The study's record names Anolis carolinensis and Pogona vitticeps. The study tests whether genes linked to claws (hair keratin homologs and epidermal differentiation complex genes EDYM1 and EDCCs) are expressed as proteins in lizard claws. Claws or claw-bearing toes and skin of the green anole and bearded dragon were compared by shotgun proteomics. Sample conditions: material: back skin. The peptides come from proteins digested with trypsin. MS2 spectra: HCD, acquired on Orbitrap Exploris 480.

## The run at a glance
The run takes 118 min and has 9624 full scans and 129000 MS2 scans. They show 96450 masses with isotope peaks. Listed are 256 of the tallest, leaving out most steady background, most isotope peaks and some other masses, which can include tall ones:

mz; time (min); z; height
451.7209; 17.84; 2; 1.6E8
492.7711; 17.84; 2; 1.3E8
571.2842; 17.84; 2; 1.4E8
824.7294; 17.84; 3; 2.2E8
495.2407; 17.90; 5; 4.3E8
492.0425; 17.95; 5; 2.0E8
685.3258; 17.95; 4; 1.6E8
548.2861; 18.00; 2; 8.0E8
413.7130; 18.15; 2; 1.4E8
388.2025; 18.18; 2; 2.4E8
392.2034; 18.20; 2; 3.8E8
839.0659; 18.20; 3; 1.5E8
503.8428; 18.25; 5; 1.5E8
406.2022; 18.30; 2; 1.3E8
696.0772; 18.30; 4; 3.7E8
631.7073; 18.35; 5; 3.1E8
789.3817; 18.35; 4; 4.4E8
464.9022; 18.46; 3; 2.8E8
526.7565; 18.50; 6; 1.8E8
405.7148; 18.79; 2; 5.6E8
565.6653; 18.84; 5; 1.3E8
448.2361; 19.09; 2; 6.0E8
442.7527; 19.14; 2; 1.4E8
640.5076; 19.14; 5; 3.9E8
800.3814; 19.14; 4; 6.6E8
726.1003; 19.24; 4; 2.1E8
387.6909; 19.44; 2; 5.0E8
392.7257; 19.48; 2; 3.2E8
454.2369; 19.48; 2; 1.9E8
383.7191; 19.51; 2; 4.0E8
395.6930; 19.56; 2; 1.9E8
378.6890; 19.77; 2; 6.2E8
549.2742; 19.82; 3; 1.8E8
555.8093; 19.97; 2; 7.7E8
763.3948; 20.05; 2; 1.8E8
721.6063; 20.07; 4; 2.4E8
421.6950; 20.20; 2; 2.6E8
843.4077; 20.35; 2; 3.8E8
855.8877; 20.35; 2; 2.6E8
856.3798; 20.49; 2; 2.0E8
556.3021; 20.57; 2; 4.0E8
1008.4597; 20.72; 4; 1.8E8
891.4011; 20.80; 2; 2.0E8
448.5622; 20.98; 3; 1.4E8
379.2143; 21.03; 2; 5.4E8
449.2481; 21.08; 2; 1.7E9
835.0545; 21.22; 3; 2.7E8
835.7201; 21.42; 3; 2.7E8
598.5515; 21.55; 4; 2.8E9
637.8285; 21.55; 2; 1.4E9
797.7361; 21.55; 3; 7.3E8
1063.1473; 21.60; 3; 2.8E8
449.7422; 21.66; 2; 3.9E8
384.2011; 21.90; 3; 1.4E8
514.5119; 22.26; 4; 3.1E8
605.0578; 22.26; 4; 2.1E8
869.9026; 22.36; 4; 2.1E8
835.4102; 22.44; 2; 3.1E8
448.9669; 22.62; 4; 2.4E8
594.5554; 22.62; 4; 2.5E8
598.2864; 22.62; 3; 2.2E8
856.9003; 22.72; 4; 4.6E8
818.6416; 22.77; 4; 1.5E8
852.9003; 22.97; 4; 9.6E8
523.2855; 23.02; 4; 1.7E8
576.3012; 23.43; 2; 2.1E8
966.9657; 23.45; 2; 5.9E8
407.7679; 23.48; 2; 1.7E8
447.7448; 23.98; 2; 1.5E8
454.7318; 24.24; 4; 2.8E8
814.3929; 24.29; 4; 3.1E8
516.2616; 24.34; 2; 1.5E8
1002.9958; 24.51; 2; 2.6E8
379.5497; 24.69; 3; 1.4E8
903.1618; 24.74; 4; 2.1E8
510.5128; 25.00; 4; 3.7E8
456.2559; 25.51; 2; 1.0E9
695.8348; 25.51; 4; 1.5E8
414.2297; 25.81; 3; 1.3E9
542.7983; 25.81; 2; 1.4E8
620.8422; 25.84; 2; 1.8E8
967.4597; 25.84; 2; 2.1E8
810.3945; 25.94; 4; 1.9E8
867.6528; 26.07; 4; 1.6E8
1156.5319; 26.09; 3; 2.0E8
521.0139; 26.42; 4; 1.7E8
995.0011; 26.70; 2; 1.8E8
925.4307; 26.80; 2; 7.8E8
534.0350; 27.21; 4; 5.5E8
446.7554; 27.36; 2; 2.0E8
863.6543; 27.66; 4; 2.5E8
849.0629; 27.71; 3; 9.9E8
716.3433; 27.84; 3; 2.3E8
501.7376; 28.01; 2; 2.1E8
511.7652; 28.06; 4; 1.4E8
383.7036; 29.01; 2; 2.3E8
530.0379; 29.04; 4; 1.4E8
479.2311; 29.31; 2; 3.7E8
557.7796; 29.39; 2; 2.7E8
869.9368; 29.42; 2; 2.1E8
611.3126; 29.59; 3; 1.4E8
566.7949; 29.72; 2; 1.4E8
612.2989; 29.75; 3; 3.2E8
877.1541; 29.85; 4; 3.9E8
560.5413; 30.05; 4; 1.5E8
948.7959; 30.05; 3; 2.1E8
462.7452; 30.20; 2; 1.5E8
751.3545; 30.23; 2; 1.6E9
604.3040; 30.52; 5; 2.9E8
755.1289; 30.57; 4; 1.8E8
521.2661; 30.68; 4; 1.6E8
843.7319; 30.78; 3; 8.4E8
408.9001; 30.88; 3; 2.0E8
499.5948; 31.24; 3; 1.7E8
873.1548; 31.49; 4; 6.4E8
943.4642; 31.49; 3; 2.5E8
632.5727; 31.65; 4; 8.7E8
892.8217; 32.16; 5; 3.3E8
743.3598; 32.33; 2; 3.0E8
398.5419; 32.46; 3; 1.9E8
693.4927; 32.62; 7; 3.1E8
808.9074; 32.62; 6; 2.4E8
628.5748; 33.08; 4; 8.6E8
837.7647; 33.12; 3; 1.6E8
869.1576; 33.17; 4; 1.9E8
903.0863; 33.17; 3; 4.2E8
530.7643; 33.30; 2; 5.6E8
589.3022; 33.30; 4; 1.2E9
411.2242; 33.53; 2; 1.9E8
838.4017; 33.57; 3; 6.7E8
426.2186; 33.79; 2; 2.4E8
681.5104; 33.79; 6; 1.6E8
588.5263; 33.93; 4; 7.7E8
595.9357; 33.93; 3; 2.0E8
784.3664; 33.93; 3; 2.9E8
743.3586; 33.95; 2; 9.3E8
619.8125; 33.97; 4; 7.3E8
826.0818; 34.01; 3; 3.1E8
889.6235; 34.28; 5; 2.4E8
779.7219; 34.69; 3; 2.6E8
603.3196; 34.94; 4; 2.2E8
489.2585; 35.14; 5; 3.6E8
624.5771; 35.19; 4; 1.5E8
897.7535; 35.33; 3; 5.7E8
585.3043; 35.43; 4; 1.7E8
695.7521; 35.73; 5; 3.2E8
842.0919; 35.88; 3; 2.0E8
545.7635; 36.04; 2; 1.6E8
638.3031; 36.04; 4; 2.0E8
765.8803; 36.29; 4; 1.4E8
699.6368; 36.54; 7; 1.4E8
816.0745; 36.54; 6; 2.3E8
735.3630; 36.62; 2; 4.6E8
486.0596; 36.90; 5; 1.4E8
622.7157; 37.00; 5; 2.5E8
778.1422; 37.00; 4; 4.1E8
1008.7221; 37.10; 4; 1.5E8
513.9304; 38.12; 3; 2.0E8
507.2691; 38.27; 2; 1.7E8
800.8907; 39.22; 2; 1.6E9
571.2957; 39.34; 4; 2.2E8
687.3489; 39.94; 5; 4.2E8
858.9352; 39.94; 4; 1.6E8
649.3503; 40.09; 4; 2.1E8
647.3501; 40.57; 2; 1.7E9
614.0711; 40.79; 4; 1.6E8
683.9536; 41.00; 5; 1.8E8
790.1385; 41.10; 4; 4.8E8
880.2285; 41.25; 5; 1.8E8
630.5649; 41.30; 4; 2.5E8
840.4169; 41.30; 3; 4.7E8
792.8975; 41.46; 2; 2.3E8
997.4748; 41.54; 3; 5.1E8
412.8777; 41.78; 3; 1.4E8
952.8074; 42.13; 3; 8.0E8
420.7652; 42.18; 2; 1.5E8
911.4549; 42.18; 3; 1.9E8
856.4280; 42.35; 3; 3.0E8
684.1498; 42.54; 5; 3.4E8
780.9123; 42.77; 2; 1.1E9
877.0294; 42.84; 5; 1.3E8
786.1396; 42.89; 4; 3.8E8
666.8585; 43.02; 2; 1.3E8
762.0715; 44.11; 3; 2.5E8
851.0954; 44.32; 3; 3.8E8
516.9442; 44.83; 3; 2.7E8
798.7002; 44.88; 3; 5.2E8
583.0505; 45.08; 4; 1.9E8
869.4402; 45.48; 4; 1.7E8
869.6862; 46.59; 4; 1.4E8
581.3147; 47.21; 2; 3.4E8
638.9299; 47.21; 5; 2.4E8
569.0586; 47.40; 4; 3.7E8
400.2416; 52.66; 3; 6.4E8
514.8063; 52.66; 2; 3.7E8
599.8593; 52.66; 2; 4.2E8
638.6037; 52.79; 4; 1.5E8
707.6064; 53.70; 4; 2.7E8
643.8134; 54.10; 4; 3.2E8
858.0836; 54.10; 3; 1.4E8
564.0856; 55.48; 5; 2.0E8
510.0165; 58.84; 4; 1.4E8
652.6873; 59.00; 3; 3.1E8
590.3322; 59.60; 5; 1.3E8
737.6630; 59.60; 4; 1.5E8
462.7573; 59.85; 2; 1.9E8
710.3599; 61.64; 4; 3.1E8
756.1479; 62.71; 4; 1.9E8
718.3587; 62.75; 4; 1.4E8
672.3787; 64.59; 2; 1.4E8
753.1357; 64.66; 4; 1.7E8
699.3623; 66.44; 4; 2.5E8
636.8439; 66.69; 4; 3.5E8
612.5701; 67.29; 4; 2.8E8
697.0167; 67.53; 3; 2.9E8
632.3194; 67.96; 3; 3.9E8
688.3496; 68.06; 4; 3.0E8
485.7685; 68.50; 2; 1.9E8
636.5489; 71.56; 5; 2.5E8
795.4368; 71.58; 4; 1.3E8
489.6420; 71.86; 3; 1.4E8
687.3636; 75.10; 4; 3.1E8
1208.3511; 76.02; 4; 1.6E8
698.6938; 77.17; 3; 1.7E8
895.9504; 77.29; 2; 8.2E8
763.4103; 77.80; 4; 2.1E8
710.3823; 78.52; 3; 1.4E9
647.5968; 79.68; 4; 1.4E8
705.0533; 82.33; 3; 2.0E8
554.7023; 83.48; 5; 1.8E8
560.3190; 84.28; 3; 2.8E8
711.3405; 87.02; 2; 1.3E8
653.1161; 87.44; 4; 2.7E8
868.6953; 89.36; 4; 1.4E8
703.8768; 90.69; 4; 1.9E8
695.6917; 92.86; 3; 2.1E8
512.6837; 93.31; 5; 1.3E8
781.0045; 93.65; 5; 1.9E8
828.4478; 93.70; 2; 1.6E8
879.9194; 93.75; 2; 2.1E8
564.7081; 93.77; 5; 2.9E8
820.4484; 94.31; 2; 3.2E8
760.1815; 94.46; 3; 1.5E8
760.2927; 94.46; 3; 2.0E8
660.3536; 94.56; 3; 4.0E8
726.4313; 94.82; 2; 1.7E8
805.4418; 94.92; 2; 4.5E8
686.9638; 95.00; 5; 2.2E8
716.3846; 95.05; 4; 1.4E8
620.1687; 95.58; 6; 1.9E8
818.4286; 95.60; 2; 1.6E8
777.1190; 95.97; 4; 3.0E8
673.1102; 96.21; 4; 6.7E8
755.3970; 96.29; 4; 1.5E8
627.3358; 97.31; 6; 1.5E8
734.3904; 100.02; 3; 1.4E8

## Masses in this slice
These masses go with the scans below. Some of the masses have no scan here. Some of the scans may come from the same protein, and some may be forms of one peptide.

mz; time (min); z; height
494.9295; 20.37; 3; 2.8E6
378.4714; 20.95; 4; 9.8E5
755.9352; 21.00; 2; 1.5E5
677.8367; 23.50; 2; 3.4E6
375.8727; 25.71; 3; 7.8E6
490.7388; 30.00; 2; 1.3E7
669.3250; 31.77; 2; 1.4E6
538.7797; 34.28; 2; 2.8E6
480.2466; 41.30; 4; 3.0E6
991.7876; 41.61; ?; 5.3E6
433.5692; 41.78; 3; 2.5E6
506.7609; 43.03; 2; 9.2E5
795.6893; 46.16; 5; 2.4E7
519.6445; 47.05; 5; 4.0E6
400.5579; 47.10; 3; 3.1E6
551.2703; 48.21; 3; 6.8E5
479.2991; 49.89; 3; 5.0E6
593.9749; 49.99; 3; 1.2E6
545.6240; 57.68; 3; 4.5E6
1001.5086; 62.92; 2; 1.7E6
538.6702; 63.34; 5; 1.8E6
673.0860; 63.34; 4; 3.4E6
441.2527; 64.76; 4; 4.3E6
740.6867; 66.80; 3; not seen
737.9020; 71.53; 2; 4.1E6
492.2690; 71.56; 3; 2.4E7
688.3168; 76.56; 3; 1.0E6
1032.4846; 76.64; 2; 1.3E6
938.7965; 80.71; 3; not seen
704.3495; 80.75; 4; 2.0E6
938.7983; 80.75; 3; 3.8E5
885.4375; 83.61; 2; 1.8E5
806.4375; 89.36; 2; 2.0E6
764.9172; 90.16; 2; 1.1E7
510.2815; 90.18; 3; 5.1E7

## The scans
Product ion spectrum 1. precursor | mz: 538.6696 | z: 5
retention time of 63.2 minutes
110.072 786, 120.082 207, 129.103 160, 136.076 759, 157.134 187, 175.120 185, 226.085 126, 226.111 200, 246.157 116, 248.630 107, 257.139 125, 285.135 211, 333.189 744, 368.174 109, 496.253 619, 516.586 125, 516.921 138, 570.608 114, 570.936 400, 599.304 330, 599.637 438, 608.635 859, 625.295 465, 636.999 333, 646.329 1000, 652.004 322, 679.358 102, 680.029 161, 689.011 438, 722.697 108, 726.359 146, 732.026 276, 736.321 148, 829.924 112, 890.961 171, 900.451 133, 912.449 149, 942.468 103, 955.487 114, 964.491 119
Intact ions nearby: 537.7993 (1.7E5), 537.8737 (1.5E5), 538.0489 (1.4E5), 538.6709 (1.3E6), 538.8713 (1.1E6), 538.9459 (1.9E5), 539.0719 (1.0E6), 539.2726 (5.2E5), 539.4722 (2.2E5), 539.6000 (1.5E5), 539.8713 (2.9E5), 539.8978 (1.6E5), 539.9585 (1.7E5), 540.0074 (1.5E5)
Candidates: {"HFDQSYRNIETRYLLQEYSAR": "99%"}
Source protein: Myomesin-2 (MYOM2, A0A6J0SPQ0)
Peak annotations:
110.072	imm. H
120.082	imm. F
136.076	imm. Y
175.120	y1
246.157	y2
248.630	y4^2
257.139	a2
285.135	b2
333.189	y3
368.174	y6-18^2
496.253	y4
516.586	b12^3
516.921	b12^3+i
570.936	b13^3
608.635	b14^3
625.295	y5
646.329	b15^3
689.011	b16^3
732.026	b17^3
912.449	b14^2

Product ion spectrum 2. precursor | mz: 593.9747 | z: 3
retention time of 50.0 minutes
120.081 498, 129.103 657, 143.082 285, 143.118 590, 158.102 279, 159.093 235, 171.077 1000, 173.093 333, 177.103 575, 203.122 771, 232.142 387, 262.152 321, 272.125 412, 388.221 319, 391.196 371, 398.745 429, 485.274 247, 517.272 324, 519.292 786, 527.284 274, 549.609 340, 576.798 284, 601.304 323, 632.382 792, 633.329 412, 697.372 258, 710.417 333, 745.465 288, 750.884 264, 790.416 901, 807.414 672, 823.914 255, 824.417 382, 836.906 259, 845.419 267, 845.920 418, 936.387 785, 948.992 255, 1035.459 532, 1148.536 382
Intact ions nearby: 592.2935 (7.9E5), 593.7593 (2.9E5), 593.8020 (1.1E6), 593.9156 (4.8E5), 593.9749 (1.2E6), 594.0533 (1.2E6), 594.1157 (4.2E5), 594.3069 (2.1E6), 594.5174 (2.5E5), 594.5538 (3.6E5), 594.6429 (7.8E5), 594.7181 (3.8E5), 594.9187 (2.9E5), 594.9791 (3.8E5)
Candidates: {"AEWYRDDVLIKESR": "99%"}
Source protein: Myomesin-2 (MYOM2, A0A6J0SPQ0)
Peak annotations:
159.093	imm. W
173.093	a2
262.152	y2
391.196	y3
519.292	y4
527.284	y12^3
632.382	y5
697.372	y11^2
745.465	y6
750.884	b12-18^2
790.416	y12^2
845.920	y13-18^2
936.387	b7
1035.459	b8
1148.536	b9

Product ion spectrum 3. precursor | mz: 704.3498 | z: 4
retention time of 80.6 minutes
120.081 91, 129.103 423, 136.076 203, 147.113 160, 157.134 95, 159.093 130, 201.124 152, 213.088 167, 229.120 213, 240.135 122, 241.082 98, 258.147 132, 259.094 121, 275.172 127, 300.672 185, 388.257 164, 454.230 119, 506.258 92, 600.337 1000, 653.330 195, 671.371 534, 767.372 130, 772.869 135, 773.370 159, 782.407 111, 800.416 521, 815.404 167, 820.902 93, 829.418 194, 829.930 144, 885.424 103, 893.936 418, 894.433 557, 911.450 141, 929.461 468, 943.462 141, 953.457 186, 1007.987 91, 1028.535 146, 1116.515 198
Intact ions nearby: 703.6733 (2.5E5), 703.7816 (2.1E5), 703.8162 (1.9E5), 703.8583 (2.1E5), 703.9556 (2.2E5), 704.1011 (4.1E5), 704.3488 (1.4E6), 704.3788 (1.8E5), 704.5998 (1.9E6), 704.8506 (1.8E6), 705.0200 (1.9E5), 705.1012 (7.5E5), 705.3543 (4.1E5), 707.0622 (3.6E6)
Candidates: {"KETFFNWYKDGAGLEVEEAPDLQK": "99%"}
Source protein: Myomesin-2 (MYOM2, A0A6J0SPQ0)
Peak annotations:
120.081	imm. F
129.103	y1-18
136.076	imm. Y
147.113	y1
159.093	imm. W
201.124	int EV-28
213.088	int PD
229.120	int EV
240.135	b2-18
241.082	int EE-18
258.147	b2
259.094	int EE
275.172	y2
300.672	y5^2
388.257	y3
454.230	int PDLQ
506.258	b4
600.337	y5
653.330	b5
671.371	y6
767.372	b6
772.869	b13^2
773.370	b13^2+i
782.407	y7-18
800.416	y7
820.902	b14-17^2
829.418	b14^2
885.424	b15-17^2
893.936	b15^2
894.433	b15^2+i
911.450	y8-18
929.461	y8
943.462	b16^2
953.457	b7
1007.987	b17^2
1028.535	y9
1116.515	b8

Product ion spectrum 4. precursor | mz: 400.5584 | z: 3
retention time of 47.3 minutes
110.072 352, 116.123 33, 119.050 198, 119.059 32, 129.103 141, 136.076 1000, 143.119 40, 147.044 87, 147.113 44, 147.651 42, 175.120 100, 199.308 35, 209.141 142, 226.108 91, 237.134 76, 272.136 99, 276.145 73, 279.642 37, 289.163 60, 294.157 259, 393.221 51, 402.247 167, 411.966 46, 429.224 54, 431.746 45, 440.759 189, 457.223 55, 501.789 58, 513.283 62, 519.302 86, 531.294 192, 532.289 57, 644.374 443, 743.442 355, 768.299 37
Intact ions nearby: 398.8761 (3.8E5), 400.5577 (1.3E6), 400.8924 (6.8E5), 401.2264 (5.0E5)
Candidates: {"YGVHVLEINR": "99%"}
Source protein: Myomesin-2 (MYOM2, A0A6J0SPQ0)
Peak annotations:
110.072	imm. H
136.076	imm. Y
175.120	y1
209.141	int VH-28
237.134	int VH
272.136	y2-17
289.163	y2
294.157	int GVH
402.247	y3
429.224	a4
431.746	y7-18^2
440.759	y7^2
457.223	b4
513.283	b9^2
531.294	y4
644.374	y5
743.442	y6

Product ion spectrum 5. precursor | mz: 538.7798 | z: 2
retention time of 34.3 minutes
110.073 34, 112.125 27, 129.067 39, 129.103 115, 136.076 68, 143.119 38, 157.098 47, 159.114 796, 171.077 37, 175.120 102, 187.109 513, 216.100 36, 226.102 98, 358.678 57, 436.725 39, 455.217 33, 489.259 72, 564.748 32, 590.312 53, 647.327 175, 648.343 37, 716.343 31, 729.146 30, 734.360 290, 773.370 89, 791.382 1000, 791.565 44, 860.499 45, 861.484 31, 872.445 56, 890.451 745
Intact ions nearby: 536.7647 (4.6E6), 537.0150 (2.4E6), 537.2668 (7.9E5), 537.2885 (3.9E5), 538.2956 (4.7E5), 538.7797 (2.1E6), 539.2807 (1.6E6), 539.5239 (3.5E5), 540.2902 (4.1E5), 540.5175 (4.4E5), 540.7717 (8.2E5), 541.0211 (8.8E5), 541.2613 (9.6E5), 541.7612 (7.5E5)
Candidates: {"SVVGSGTWQR": "99%"}
Source protein: Myomesin-2 (MYOM2, A0A6J0SPQ0)
Peak annotations:
129.103	int VG-28
157.098	int VG
159.114	a2
175.120	y1
187.109	b2
358.678	y6-18^2
436.725	y8-18^2
489.259	y3
590.312	y4
647.327	y5
716.343	y6-18
734.360	y6
773.370	y7-18
791.382	y7
872.445	y8-18
890.451	y8

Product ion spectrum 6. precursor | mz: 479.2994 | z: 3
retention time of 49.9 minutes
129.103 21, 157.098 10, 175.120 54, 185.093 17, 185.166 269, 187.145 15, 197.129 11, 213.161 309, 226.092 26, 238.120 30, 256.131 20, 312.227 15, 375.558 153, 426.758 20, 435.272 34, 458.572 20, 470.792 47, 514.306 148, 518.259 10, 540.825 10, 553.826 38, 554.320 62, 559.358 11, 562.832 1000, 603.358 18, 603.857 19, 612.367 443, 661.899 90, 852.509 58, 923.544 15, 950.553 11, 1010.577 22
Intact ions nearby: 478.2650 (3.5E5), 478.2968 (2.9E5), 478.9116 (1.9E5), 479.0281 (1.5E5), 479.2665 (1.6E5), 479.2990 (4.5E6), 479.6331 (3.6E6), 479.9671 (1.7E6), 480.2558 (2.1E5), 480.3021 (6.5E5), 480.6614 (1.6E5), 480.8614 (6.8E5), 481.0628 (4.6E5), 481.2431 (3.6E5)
Candidates: {"IVVPSAPGRIVATR": "99%"}
Source protein: Myomesin-2 (MYOM2, A0A6J0SPQ0)
Peak annotations:
157.098	int PS-28
175.120	y1
185.093	int PS
185.166	a2
197.129	int VP
213.161	b2
238.120	int PSA-18
256.131	int PSA
312.227	b3
375.558	y11^3
426.758	y8-17^2
435.272	y8^2
470.792	y9^2
514.306	y10^2
553.826	y11-18^2
554.320	y11-17^2
559.358	y5
562.832	y11^2
603.358	y12-18^2
603.857	y12-17^2
612.367	y12^2
661.899	y13^2
852.509	y8-17
923.544	y9-17
1010.577	y10-17

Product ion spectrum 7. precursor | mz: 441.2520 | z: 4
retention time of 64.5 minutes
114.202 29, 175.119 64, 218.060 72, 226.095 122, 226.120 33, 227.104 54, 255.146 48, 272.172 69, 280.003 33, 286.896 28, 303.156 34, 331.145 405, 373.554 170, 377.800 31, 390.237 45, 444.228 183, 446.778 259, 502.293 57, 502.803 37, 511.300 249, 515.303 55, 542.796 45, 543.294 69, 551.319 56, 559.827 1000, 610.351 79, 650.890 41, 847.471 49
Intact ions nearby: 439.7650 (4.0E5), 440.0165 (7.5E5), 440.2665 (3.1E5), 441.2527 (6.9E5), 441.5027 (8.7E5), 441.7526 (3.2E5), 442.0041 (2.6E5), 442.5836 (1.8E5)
Candidates: {"C[Carbamidomethyl]GLLVTPELTRLHPR": "99%"}
Source protein: Myomesin-2 (MYOM2, A0A6J0SPQ0)
Peak annotations:
175.119	y1
218.060	b2
227.104	int PE
255.146	y2-17
272.172	y2
331.145	b3
373.554	y9^3
390.237	y6^2
444.228	b4
446.778	y7^2
502.293	y8-18^2
511.300	y8^2
515.303	a5
543.294	b5
551.319	y9-17^2
559.827	y9^2
610.351	y10^2

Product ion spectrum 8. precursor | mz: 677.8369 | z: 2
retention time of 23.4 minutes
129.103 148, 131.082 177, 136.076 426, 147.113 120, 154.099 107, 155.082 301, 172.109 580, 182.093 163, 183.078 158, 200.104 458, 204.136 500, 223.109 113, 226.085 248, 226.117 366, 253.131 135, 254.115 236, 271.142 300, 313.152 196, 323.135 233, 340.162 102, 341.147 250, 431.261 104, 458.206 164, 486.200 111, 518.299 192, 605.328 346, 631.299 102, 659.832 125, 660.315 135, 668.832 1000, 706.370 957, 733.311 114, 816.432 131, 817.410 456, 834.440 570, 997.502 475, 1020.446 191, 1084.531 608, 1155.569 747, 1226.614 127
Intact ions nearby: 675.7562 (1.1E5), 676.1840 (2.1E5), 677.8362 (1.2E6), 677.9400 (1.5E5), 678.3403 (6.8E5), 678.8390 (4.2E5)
Candidates: {"QAASYQTSSNLGK": "99%"}
Source protein: Myomesin-2 (MYOM2, A0A6J0SPQ0)
Peak annotations:
129.103	y1-18
136.076	imm. Y
147.113	y1
172.109	a2
182.093	b2-18
183.078	b2-17
200.104	b2
204.136	y2
253.131	b3-18
254.115	b3-17
271.142	b3
340.162	b4-18
341.147	b4-17
431.261	y4
518.299	y5
605.328	y6
668.832	precursor-18^2
706.370	y7
733.311	b7-17
816.432	y8-18
817.410	y8-17
834.440	y8
997.502	y9
1020.446	b10-18
1084.531	y10
1155.569	y11
1226.614	y12

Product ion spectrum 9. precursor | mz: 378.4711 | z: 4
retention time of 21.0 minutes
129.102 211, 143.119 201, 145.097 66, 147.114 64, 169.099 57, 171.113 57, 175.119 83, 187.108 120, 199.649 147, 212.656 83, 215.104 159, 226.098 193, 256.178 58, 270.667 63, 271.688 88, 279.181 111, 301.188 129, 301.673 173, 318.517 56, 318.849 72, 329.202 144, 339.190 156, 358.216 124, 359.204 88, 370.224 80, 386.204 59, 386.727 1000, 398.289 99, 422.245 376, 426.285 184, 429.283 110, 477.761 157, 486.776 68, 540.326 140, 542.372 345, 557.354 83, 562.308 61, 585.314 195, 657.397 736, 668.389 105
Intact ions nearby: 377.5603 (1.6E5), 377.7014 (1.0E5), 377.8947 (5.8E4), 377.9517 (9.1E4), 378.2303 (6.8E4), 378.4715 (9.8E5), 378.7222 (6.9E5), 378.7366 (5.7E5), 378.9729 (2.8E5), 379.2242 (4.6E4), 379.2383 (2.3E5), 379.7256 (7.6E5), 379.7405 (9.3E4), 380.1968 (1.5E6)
Candidates: {"VRAVNQAGISRPSR": "99%"}
Source protein: Myomesin-2 (MYOM2, A0A6J0SPQ0)
Peak annotations:
143.119	int AV-28
171.113	int AV
175.119	y1
256.178	b2
270.667	b5^2
301.673	y5^2
358.216	y6^2
359.204	y3
386.727	y7^2
398.289	a4
422.245	y8^2
426.285	b4
477.761	y9-17^2
540.326	b5
585.314	y5-17
668.389	b6

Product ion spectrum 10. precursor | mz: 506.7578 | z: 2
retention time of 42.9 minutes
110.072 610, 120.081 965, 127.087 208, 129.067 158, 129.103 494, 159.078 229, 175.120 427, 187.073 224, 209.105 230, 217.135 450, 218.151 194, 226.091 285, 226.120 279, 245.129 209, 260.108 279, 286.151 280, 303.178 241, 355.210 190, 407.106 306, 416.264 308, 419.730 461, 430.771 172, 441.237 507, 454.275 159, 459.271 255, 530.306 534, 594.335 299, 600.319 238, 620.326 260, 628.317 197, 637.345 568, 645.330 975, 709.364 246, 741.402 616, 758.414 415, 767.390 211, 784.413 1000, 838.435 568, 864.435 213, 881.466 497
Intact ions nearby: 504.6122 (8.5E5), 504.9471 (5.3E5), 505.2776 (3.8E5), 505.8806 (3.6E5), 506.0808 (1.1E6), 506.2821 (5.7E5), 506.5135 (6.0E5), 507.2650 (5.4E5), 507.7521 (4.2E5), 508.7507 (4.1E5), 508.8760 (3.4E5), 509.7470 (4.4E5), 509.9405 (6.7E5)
Candidates: {"MPFYQK[Carbamyl]R": "85%"}
Source protein: Myomesin-2 (MYOM2, A0A6J0SPQ0)
Peak annotations:
120.081	imm. F
175.120	y1
441.237	y6^2
637.345	y4
767.390	y5-17
784.413	y5
864.435	y6-17
881.466	y6

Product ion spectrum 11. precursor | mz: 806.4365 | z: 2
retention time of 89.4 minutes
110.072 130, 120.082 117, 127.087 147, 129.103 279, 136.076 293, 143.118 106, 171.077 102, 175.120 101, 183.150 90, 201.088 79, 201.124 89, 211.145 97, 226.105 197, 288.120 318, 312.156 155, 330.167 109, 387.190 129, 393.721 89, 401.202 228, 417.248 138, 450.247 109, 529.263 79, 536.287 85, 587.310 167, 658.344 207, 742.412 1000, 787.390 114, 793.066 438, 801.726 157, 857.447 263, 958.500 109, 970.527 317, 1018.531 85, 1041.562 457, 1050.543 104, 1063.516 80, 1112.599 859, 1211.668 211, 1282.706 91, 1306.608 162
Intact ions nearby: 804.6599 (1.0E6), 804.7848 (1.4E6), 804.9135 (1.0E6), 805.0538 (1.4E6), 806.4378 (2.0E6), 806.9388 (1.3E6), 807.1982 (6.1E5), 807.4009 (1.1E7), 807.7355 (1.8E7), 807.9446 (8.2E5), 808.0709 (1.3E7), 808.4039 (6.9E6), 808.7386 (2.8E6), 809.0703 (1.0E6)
Candidates: {"ISEAVAALDPLDLER": "99%"}
Source protein: Myomesin-2 (MYOM2, A0A6J0SPQ0)
Peak annotations:
175.120	y1
183.150	int PL-28
201.088	int EA
201.124	b2
211.145	int PL
288.120	int SEA
312.156	b3-18
330.167	b3
387.190	int SEAV
401.202	b4
417.248	y3
742.412	y6
857.447	y7
970.527	y8
1041.562	y9
1112.599	y10
1211.668	y11
1282.706	y12

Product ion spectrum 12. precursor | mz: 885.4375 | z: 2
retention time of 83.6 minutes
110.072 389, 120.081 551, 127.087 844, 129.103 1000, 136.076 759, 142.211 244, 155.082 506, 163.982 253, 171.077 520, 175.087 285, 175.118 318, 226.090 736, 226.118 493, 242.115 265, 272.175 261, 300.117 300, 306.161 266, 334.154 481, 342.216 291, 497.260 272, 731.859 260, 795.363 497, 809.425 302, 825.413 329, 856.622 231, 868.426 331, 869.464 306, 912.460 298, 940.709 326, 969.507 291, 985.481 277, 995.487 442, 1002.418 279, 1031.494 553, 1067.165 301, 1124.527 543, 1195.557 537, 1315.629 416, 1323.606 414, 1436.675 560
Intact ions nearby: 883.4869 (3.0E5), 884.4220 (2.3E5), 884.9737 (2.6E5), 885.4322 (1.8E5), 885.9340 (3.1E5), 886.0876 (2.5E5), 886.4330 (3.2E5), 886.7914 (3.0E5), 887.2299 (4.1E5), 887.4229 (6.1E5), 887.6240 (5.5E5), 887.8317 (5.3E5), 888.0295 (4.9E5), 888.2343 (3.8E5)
Candidates: {"FWLQAESLSPDASYR": "99%"}
Source protein: Myomesin-2 (MYOM2, A0A6J0SPQ0)
Peak annotations:
120.081	imm. F
136.076	imm. Y
175.118	y1
300.117	int SPD
306.161	a2
334.154	b2
795.363	y7
995.487	y9
1124.527	y10
1195.557	y11
1323.606	y12
1436.675	y13

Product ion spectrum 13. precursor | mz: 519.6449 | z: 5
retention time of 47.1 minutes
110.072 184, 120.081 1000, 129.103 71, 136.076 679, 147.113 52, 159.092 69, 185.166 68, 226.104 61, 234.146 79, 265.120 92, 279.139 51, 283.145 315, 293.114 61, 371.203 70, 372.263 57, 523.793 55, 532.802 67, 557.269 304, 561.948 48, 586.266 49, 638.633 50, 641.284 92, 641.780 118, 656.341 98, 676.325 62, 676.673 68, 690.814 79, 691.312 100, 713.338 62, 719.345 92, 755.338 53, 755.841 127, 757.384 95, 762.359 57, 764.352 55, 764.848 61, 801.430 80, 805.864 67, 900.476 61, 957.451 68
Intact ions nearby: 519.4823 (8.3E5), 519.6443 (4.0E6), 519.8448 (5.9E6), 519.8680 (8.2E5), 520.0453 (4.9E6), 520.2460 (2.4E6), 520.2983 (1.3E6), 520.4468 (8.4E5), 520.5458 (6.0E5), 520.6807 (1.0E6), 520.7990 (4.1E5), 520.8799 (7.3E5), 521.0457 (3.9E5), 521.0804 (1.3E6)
Candidates: {"FYEEIDDHERFQVETVGEHSK": "90%"}
Source protein: Myomesin-2 (MYOM2, A0A6J0SPQ0)
Peak annotations:
110.072	imm. H
120.081	imm. F
129.103	y1-18
136.076	imm. Y
147.113	y1
234.146	y2
265.120	int YE-28
279.139	y5^2
283.145	a2
293.114	int YE
371.203	y3
557.269	y5
656.341	y6
757.384	y7

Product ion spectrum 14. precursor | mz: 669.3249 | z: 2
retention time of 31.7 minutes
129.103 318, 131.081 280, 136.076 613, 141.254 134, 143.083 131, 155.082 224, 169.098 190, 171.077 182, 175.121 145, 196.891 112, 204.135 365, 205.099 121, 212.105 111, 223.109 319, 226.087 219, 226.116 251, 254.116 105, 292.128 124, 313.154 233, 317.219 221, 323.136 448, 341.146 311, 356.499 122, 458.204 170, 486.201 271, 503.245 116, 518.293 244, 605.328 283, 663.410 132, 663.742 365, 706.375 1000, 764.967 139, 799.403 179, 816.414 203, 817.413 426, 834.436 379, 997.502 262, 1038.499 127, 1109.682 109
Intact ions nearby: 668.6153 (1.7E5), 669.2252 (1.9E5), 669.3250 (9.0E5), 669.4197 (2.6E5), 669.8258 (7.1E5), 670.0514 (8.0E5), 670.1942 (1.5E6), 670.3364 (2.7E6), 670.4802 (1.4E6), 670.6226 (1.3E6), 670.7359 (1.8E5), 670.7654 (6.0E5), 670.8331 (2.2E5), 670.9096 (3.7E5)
Against scan 8, the neutral mass is about 17.02 Da lighter. Shared peaks include that scan's y2, y5, y6, y7, y8 and y9. Moved by the same mass: scan 8's b3 to 254.116.
Candidates: {"[Gln->pyro-Glu]-QAASYQTSSNLGK": "99%"}
Source protein: Myomesin-2 (MYOM2, A0A6J0SPQ0)
Peak annotations:
129.103	y1-18
136.076	imm. Y
143.083	int AA
155.082	a2
204.135	y2
226.116	a3
254.116	b3
292.128	int YQ
313.154	a4
317.219	y3
323.136	b4-18
341.146	b4
486.201	b5-18
518.293	y5
605.328	y6
706.375	y7
816.414	y8-18
817.413	y8-17
834.436	y8
997.502	y9

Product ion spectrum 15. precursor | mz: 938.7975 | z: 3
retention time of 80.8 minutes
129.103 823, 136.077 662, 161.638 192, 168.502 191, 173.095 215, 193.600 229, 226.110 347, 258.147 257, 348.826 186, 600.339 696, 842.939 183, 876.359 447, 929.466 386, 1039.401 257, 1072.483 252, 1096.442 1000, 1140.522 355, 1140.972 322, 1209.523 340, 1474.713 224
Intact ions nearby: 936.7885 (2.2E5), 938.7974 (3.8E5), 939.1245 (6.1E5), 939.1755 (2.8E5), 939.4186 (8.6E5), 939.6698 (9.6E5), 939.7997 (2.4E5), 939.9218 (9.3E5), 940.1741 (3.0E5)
Same neutral mass as scan 3, at another charge and at about the same time. Shared peaks include that scan's b2, y5 and y8.
Candidates: {"KETFFNWYKDGAGLEVEEAPDLQK": "60%"}
Source protein: Myomesin-2 (MYOM2, A0A6J0SPQ0), if the peptide is right
Peak annotations:
129.103	y1-18
136.077	imm. Y
258.147	b2
600.339	y5
929.466	y8
1072.483	b18^2
1140.522	y10-17

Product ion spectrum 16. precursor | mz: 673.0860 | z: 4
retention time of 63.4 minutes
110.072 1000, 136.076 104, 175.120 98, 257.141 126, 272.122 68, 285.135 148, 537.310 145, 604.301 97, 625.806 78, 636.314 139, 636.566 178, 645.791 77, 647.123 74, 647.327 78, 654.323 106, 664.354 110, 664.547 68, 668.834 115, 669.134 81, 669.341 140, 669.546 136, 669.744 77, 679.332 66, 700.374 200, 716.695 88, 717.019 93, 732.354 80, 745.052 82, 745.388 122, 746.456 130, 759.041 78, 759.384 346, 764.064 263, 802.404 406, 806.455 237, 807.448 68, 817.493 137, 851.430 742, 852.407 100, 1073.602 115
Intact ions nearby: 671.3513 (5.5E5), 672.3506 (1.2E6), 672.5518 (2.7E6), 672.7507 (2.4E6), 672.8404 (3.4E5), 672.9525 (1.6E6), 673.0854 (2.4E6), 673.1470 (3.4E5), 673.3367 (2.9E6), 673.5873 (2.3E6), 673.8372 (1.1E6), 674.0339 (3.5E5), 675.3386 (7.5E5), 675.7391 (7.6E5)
Candidates: {"HFDQSYRNIETRYLLQEYSAR": "90%"}
Source protein: Myomesin-2 (MYOM2, A0A6J0SPQ0)
Peak annotations:
110.072	imm. H
136.076	imm. Y
175.120	y1
257.141	a2
285.135	b2
645.791	b10^2
668.834	precursor-17^4
700.374	y11^2
764.064	y18^3
802.404	y19^3
851.430	y20^3

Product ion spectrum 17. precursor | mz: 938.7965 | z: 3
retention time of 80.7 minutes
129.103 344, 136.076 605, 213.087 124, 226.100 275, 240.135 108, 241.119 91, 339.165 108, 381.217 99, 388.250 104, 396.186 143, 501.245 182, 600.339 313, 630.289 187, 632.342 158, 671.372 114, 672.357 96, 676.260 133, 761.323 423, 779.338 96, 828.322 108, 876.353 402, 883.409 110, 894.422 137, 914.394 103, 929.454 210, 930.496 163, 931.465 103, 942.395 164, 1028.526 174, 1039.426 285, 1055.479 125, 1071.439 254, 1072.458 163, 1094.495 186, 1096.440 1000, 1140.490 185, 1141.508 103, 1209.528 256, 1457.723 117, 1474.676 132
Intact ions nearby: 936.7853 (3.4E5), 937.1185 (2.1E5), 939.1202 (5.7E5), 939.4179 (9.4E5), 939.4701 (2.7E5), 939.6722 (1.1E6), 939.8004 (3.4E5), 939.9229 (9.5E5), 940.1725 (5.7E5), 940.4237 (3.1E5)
The same neutral mass as scan 3, at another charge and at about the same time. Recurring here: that scan's y3, y5, y6, y8 and y9.
Candidates: {"KETFFNWYKDGAGLEVEEAPDLQK": "90%"}
Source protein: Myomesin-2 (MYOM2, A0A6J0SPQ0)
Peak annotations:
129.103	y1-18
136.076	imm. Y
240.135	b2-18
241.119	b2-17
388.250	y3
600.339	y5
671.372	y6
929.454	y8
931.465	y17^2
1028.526	y9

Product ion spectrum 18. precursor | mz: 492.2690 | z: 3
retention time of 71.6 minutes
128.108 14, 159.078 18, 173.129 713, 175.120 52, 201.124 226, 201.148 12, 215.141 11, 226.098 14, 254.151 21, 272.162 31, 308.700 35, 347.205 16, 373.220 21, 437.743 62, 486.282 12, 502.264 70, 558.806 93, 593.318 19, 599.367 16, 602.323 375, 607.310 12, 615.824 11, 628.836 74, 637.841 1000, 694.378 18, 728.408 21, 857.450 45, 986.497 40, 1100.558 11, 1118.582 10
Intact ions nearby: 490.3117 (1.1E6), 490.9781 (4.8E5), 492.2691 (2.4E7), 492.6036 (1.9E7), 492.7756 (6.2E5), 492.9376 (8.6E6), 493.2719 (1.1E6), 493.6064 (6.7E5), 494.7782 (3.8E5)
Candidates: {"SLASLEEELRTAR": "99%"}
Source protein: Myomesin-2 (MYOM2, A0A6J0SPQ0)
Peak annotations:
159.078	int AS
173.129	a2
175.120	y1
201.124	b2
254.151	b3-18
272.162	b3
308.700	y5^2
347.205	y3
373.220	y6^2
437.743	y7^2
486.282	y4-17
502.264	y8^2
558.806	y9^2
593.318	y10-18^2
599.367	y5-17
602.323	y10^2
628.836	y11-18^2
637.841	y11^2
694.378	y12^2
728.408	y6-17
857.450	y7-17
986.497	y8-17

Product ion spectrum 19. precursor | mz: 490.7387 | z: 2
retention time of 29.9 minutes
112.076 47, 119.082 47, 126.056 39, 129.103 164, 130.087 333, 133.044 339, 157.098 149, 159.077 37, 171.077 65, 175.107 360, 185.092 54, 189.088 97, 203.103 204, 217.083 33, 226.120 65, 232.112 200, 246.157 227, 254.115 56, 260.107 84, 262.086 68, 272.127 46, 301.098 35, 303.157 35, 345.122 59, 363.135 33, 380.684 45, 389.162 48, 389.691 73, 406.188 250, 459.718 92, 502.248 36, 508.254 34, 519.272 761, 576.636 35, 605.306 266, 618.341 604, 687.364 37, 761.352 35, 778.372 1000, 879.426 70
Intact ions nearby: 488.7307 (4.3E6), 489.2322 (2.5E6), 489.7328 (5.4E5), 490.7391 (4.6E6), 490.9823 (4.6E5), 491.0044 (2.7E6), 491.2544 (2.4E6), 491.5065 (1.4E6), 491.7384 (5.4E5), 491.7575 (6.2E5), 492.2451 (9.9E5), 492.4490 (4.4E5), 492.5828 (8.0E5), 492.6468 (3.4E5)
Candidates: {"TTC[Carbamidomethyl]VLC[Carbamidomethyl]AR": "99%"}
Source protein: Myomesin-2 (MYOM2, A0A6J0SPQ0)
Peak annotations:
133.044	imm. C(cam)
175.107	a2
185.092	b2-18
203.103	b2
232.112	int C[Carbamidomethyl]V-28
246.157	y2
260.107	int C[Carbamidomethyl]V
262.086	int TC[Carbamidomethyl]
345.122	b3-18
363.135	b3
389.162	y3-17
389.691	y6^2
406.188	y3
502.248	y4-17
519.272	y4
618.341	y5
761.352	y6-17
778.372	y6
879.426	y7

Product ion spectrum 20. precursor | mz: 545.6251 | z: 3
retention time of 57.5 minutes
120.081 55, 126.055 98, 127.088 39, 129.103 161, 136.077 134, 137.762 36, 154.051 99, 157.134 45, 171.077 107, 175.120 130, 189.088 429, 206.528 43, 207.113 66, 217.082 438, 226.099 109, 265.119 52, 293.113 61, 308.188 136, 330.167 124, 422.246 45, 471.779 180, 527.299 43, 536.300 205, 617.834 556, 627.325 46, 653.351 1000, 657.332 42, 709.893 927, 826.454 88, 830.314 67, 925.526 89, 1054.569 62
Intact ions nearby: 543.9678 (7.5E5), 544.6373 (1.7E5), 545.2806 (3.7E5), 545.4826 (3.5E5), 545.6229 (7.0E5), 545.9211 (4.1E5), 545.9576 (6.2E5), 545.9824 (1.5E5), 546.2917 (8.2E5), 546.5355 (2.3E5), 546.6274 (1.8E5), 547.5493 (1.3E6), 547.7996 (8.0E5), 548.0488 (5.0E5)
Candidates: {"SELAYEVLDRGQVR": "99%"}
Source protein: Myomesin-2 (MYOM2, A0A6J0SPQ0)
Peak annotations:
136.077	imm. Y
175.120	y1
189.088	a2
217.082	b2
265.119	int YE-28
293.113	int YE
308.188	y5^2
330.167	b3
422.246	y7^2
471.779	y8^2
527.299	y9-18^2
536.300	y9^2
617.834	y10^2
653.351	y11^2
709.893	y12^2
826.454	y7-17
925.526	y8-17
1054.569	y9-17

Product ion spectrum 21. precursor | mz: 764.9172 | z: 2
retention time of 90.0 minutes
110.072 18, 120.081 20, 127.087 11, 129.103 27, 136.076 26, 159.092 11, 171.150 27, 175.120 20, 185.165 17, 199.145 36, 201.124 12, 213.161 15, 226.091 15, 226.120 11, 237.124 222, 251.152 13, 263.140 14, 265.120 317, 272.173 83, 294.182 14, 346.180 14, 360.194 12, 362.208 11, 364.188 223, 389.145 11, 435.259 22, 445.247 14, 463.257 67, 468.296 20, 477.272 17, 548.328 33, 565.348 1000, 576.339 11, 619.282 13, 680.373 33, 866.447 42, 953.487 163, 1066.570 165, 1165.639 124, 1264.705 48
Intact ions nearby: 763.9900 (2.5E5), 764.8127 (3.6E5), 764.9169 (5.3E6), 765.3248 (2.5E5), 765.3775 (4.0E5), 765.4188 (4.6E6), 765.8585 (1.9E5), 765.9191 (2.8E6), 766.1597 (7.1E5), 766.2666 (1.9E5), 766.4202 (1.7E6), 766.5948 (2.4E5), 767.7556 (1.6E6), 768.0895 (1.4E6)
Candidates: {"TYVVLSWDPPVPR": "99%"}
Source protein: Myomesin-2 (MYOM2, A0A6J0SPQ0)
Peak annotations:
136.076	imm. Y
159.092	imm. W
171.150	int VV-28
175.120	y1
185.165	int VL-28
199.145	int VV
201.124	int LS
213.161	int VL
237.124	a2
263.140	int YV
265.120	b2
272.173	y2
294.182	int PPV
346.180	b3-18
362.208	int YVV
364.188	b3
389.145	int SWD
435.259	a4
445.247	b4-18
463.257	b4
468.296	y4
565.348	y5
576.339	b5
680.373	y6
866.447	y7
953.487	y8
1066.570	y9
1165.639	y10
1264.705	y11

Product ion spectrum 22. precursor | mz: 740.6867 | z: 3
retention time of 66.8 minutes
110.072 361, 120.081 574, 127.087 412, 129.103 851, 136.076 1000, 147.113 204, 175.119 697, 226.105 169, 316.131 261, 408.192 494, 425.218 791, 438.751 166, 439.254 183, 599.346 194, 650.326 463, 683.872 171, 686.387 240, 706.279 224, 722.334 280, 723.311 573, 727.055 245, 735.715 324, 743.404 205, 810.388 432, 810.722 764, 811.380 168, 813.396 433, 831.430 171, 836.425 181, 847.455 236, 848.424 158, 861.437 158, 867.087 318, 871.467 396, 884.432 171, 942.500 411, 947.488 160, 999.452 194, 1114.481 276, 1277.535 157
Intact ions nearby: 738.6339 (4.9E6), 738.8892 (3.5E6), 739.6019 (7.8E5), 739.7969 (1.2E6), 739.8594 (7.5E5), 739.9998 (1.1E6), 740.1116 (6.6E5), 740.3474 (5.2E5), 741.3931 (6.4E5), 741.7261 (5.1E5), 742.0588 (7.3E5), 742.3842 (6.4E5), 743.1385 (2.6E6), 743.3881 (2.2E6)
Candidates: {"RTIDLSGQAYDDAYAEFQR picked at isotope +1": "99%"}
Source protein: Myomesin-2 (MYOM2, A0A6J0SPQ0)
Peak annotations:
120.081	imm. F
136.076	imm. Y
175.119	y1
599.346	b5
650.326	y5
686.387	b6
743.404	b7
813.396	y6
871.467	b8
884.432	y7
942.500	b9
999.452	y8
1114.481	y9
1277.535	y10

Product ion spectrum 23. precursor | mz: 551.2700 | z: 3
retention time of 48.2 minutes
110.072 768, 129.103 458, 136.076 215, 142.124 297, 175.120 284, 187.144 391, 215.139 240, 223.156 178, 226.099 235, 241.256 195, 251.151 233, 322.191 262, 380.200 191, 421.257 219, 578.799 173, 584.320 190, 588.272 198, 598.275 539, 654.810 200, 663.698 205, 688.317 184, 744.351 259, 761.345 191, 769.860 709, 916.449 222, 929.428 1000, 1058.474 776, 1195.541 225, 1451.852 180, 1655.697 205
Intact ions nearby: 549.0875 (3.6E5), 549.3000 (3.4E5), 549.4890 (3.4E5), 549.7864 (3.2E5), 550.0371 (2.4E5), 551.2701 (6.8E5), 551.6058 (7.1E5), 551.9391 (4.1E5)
Candidates: {"ITELHEGQC[Carbamidomethyl]YVFR": "99%"}
Source protein: Myomesin-2 (MYOM2, A0A6J0SPQ0)
Peak annotations:
110.072	imm. H
136.076	imm. Y
175.120	y1
187.144	a2
215.139	b2
223.156	int LH-28
251.151	int LH
322.191	y2
421.257	y3
584.320	y4
598.275	y9^2
654.810	y10^2
744.351	y5
761.345	y12-17^2
769.860	y12^2
929.428	y7
1058.474	y8
1195.541	y9

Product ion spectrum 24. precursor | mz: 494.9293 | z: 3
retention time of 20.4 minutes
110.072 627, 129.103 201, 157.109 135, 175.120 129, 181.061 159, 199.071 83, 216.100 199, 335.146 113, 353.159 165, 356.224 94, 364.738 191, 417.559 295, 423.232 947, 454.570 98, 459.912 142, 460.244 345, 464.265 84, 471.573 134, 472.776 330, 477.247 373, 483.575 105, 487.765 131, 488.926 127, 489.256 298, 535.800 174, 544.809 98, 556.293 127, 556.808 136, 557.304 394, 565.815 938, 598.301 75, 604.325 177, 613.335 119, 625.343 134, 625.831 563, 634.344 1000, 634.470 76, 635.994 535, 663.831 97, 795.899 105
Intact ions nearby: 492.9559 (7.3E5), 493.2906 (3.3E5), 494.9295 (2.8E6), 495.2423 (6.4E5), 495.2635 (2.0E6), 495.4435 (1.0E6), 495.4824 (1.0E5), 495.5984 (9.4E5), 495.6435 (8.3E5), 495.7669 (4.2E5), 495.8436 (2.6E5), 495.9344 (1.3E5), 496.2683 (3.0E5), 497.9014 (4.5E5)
Candidates: {"SQHWSEQRRIR": "50%", "SQHWSEQRRLR": "50%"}
Source protein: Myomesin-2 (MYOM2, A0A6J0SPQ0)
Peak annotations, assuming the first:
110.072	imm. H
157.109	y1-18
175.120	y1
199.071	b2-17
216.100	b2
335.146	b3-18
353.159	b3
356.224	y5-17^2
364.738	y5^2
423.232	y9^3
464.265	y7-17^2
472.776	y7^2
488.926	precursor-18^3
489.256	precursor-17^3
556.808	y8-18^2
557.304	y8-17^2
565.815	y8^2
625.343	y9-18^2
625.831	y9-17^2
634.344	y9^2

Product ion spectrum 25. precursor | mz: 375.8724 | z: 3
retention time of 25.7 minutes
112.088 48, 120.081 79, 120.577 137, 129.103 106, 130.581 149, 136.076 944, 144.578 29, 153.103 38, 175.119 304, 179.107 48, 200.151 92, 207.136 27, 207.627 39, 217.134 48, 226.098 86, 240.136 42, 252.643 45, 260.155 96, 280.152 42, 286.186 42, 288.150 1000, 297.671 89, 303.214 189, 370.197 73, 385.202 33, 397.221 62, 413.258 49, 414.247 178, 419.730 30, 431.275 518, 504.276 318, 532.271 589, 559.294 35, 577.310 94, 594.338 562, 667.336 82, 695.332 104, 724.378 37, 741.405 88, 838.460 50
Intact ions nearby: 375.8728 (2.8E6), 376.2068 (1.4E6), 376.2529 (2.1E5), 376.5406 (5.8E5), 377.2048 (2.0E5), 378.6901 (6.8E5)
Candidates: {"RMPFYQKR": "99%"}
Source protein: Myomesin-2 (MYOM2, A0A6J0SPQ0)
Peak annotations:
112.088	imm. R-17
120.081	imm. F
136.076	imm. Y
144.578	b2^2
175.119	y1
207.627	y3-17^2
260.155	a2
286.186	y2-17
288.150	b2
297.671	y4^2
303.214	y2
370.197	precursor-17^3
385.202	b3
414.247	y3-17
419.730	y6^2
431.275	y3
504.276	a4
532.271	b4
577.310	y4-17
594.338	y4
667.336	a5
695.332	b5
724.378	y5-17
741.405	y5
838.460	y6

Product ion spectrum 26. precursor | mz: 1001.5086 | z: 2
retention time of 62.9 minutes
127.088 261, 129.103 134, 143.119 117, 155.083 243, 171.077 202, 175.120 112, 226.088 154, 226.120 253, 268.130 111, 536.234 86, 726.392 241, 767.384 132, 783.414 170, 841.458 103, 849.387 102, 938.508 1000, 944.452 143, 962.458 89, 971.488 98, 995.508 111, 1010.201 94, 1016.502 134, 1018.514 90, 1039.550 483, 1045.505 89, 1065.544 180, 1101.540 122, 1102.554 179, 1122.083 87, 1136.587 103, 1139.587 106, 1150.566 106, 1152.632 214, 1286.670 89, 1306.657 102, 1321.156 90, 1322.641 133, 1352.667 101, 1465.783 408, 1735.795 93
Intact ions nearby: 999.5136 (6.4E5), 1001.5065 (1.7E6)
Candidates: {"YGISDPSEITPPIQAQER picked at isotope +1": "90%"}
Source protein: Myomesin-2 (MYOM2, A0A6J0SPQ0)
Peak annotations:
175.120	y1
536.234	b5
726.392	y6-18
841.458	y7
938.508	y8
944.452	b9-18
962.458	b9
1039.550	y9
1152.632	y10
1352.667	b13-18
1465.783	y13

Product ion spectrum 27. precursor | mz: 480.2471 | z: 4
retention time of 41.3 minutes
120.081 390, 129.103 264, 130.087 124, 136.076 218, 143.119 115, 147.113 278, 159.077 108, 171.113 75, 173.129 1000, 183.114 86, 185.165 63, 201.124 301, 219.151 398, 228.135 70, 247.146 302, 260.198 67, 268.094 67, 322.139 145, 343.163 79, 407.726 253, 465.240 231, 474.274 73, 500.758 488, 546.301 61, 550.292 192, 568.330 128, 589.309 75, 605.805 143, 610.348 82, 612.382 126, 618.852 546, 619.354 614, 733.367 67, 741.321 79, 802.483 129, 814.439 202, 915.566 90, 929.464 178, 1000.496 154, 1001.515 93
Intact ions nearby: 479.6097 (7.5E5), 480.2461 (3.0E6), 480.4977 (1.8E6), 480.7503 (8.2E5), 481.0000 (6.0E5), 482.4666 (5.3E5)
Candidates: {"FVINDTEVADSDSHKIK": "99%"}
Source protein: Myomesin-2 (MYOM2, A0A6J0SPQ0)
Peak annotations:
120.081	imm. F
129.103	y1-18
130.087	y1-17
143.119	int VA-28
147.113	y1
171.113	int VA
219.151	a2
228.135	int IN
247.146	b2
260.198	y2
343.163	int IND
407.726	y7^2
465.240	y8^2
474.274	b4
500.758	y9^2
550.292	y10^2
589.309	b5
605.805	y11-18^2
612.382	y5
814.439	y7
929.464	y8
1000.496	y9

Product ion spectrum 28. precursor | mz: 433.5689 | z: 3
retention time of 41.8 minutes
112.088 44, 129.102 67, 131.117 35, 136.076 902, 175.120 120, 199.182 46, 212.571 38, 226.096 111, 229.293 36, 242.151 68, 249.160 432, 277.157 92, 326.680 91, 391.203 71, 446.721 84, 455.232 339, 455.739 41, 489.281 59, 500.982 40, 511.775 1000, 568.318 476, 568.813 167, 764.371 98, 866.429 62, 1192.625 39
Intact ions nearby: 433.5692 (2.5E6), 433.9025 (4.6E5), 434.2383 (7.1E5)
Candidates: {"YLLQEYSARR": "99%"}
Source protein: Myomesin-2 (MYOM2, A0A6J0SPQ0)
Peak annotations:
112.088	imm. R-17
136.076	imm. Y
175.120	y1
242.151	int LQ
249.160	a2
277.157	b2
326.680	y5^2
391.203	y6^2
446.721	y7-17^2
455.232	y7^2
511.775	y8^2
568.318	y9^2
764.371	y6-17

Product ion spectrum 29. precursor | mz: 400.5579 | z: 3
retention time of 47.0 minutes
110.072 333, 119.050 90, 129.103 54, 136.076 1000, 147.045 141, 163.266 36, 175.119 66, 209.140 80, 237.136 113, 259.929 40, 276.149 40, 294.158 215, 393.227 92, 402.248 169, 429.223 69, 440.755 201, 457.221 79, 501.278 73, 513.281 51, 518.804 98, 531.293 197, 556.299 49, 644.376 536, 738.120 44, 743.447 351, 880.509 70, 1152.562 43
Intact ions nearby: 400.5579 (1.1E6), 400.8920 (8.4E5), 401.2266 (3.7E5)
Same precursor as scan 4 and at about the same time. The peaks in common include that scan's b4, b9^2, y1, y3, y4, y5, y6 and y7^2.
Candidates: {"YGVHVLEINR": "99%"}
Source protein: Myomesin-2 (MYOM2, A0A6J0SPQ0)
Peak annotations:
110.072	imm. H
136.076	imm. Y
175.119	y1
209.140	int VH-28
237.136	int VH
294.158	int GVH
393.227	int GVHV
402.248	y3
440.755	y7^2
457.221	b4
513.281	b9^2
518.804	y9^2
531.293	y4
556.299	b5
644.376	y5
743.447	y6
880.509	y7

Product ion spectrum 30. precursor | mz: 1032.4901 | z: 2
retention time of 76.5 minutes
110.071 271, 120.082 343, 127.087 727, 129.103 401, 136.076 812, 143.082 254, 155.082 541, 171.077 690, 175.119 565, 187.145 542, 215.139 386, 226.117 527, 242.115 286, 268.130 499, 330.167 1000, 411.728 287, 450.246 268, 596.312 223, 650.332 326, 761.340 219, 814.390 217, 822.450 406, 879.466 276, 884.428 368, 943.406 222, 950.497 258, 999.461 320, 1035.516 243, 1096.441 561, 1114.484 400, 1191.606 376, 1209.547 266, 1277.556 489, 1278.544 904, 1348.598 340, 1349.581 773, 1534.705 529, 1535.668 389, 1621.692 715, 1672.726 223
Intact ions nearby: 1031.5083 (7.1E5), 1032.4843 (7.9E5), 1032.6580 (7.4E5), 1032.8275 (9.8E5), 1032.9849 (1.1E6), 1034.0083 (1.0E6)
Candidates: {"TIDLSGQAYDDAYAEFQR picked at isotope +1": "70%", "TIDLSGQ[Deamidated]AYDDAYAEFQR": "20%"}
Source protein: Myomesin-2 (MYOM2, A0A6J0SPQ0)
Peak annotations, assuming the first:
120.082	imm. F
136.076	imm. Y
175.119	y1
187.145	a2
215.139	b2
330.167	b3
450.246	y3
650.332	y5
884.428	y7
999.461	y8
1114.484	y9
1277.556	y10
1348.598	y11

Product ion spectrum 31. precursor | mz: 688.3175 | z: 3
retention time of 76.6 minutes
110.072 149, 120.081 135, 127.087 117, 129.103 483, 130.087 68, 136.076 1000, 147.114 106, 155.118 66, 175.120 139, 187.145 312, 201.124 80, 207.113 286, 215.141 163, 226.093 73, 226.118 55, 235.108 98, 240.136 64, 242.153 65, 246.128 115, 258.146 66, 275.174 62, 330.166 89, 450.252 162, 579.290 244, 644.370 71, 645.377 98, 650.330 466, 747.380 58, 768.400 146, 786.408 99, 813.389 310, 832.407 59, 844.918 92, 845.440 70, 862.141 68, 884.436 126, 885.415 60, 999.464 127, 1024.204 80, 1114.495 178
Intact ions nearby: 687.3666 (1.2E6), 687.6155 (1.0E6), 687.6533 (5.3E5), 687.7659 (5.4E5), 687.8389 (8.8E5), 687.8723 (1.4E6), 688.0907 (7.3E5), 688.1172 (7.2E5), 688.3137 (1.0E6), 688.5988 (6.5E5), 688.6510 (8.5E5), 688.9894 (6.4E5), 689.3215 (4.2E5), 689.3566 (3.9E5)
Candidates: {"TIDLSGQAYDDAYAEFQR": "99%"}
Source protein: Myomesin-2 (MYOM2, A0A6J0SPQ0)
Peak annotations:
120.081	imm. F
136.076	imm. Y
175.120	y1
187.145	a2
201.124	int LS
207.113	int AY-28
215.141	b2
235.108	int AY
240.136	int LSG-18
258.146	int LSG
330.166	b3
450.252	y3
579.290	y4
650.330	y5
768.400	b8-18
786.408	b8
813.389	y6
884.436	y7
999.464	y8
1114.495	y9

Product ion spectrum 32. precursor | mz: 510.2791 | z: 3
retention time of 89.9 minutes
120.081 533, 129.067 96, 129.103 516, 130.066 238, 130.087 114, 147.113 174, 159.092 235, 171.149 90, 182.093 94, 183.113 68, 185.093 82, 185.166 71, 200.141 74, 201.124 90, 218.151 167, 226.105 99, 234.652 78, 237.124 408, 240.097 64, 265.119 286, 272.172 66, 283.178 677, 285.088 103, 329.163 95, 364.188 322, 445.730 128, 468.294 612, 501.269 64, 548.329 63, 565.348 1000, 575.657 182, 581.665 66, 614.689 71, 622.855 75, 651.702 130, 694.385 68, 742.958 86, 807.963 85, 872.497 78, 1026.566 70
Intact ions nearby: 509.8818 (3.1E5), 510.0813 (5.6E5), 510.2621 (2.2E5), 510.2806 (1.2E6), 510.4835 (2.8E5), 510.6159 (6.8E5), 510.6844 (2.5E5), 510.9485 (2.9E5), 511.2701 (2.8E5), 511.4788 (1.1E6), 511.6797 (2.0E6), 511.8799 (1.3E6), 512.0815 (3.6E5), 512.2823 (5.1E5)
Same neutral mass as scan 21, in a different charge state and at about the same time. Shared peaks include that scan's b2, b3, y2, y4 and y5.
Candidates: {"TYVVLSWDPPVPR": "90%"}
Source protein: Myomesin-2 (MYOM2, A0A6J0SPQ0)
Peak annotations:
159.092	imm. W
183.113	int LS-18
201.124	int LS
234.652	y4^2
237.124	a2
265.119	b2
272.172	y2
283.178	y5^2
364.188	b3
468.294	y4
565.348	y5

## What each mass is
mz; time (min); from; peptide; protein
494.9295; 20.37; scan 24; SQHWSEQRRIR (I or L uncertain); MYOM2
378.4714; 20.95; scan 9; VRAVNQAGISRPSR; MYOM2
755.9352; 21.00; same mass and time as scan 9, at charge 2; VRAVNQAGISRPSR; MYOM2
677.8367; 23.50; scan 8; QAASYQTSSNLGK; MYOM2
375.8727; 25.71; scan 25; RMPFYQKR; MYOM2
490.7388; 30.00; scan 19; TTC[Carbamidomethyl]VLC[Carbamidomethyl]AR; MYOM2
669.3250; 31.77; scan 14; [Gln->pyro-Glu]-QAASYQTSSNLGK; MYOM2
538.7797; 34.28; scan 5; SVVGSGTWQR; MYOM2
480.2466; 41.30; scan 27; FVINDTEVADSDSHKIK; MYOM2
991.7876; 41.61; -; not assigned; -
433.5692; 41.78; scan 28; YLLQEYSARR; MYOM2
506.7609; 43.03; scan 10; MPFYQK[Carbamyl]R; MYOM2
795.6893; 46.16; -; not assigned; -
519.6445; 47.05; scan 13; FYEEIDDHERFQVETVGEHSK; MYOM2
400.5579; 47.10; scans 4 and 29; YGVHVLEINR; MYOM2
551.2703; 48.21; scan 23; ITELHEGQC[Carbamidomethyl]YVFR; MYOM2
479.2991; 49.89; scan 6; IVVPSAPGRIVATR; MYOM2
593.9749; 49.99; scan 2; AEWYRDDVLIKESR; MYOM2
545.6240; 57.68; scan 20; SELAYEVLDRGQVR; MYOM2
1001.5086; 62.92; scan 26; YGISDPSEITPPIQAQER picked at isotope +1; MYOM2
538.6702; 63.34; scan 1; HFDQSYRNIETRYLLQEYSAR; MYOM2
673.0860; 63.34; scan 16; HFDQSYRNIETRYLLQEYSAR; MYOM2
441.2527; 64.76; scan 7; C[Carbamidomethyl]GLLVTPELTRLHPR; MYOM2
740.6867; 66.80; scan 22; RTIDLSGQAYDDAYAEFQR picked at isotope +1; MYOM2
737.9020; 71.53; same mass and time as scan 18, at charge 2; SLASLEEELRTAR; MYOM2
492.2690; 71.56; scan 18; SLASLEEELRTAR; MYOM2
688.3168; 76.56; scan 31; TIDLSGQAYDDAYAEFQR; MYOM2
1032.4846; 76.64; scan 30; TIDLSGQAYDDAYAEFQR picked at isotope +1 (uncertain); MYOM2
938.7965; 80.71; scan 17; KETFFNWYKDGAGLEVEEAPDLQK; MYOM2
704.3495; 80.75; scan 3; KETFFNWYKDGAGLEVEEAPDLQK; MYOM2
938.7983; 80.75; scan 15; KETFFNWYKDGAGLEVEEAPDLQK (uncertain); MYOM2, if the peptide is right
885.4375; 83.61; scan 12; FWLQAESLSPDASYR; MYOM2
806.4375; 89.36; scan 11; ISEAVAALDPLDLER; MYOM2
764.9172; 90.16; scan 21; TYVVLSWDPPVPR; MYOM2
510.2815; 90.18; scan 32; TYVVLSWDPPVPR; MYOM2

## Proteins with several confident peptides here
- Scans 1, 2, 3, 4, 5, 6, 7, 8, 9, 10, 11, 12, 13, 14, 16, 17, 18, 19, 20, 21, 22, 23, 24, 25, 26, 27, 28, 29, 30, 31 and 32: 25 peptides of Myomesin-2 (MYOM2, A0A6J0SPQ0). These scans cover residues 5-12, 15-36, 41-61, 85-95, 99-111, 201-210, 291-319, 449-477, 517-529, 541-550, 583-614, 866-878, 938-958, 1012-1057, 1149-1172 and 1306-1324 of its 1454 residues. Scan 15 may belong here too.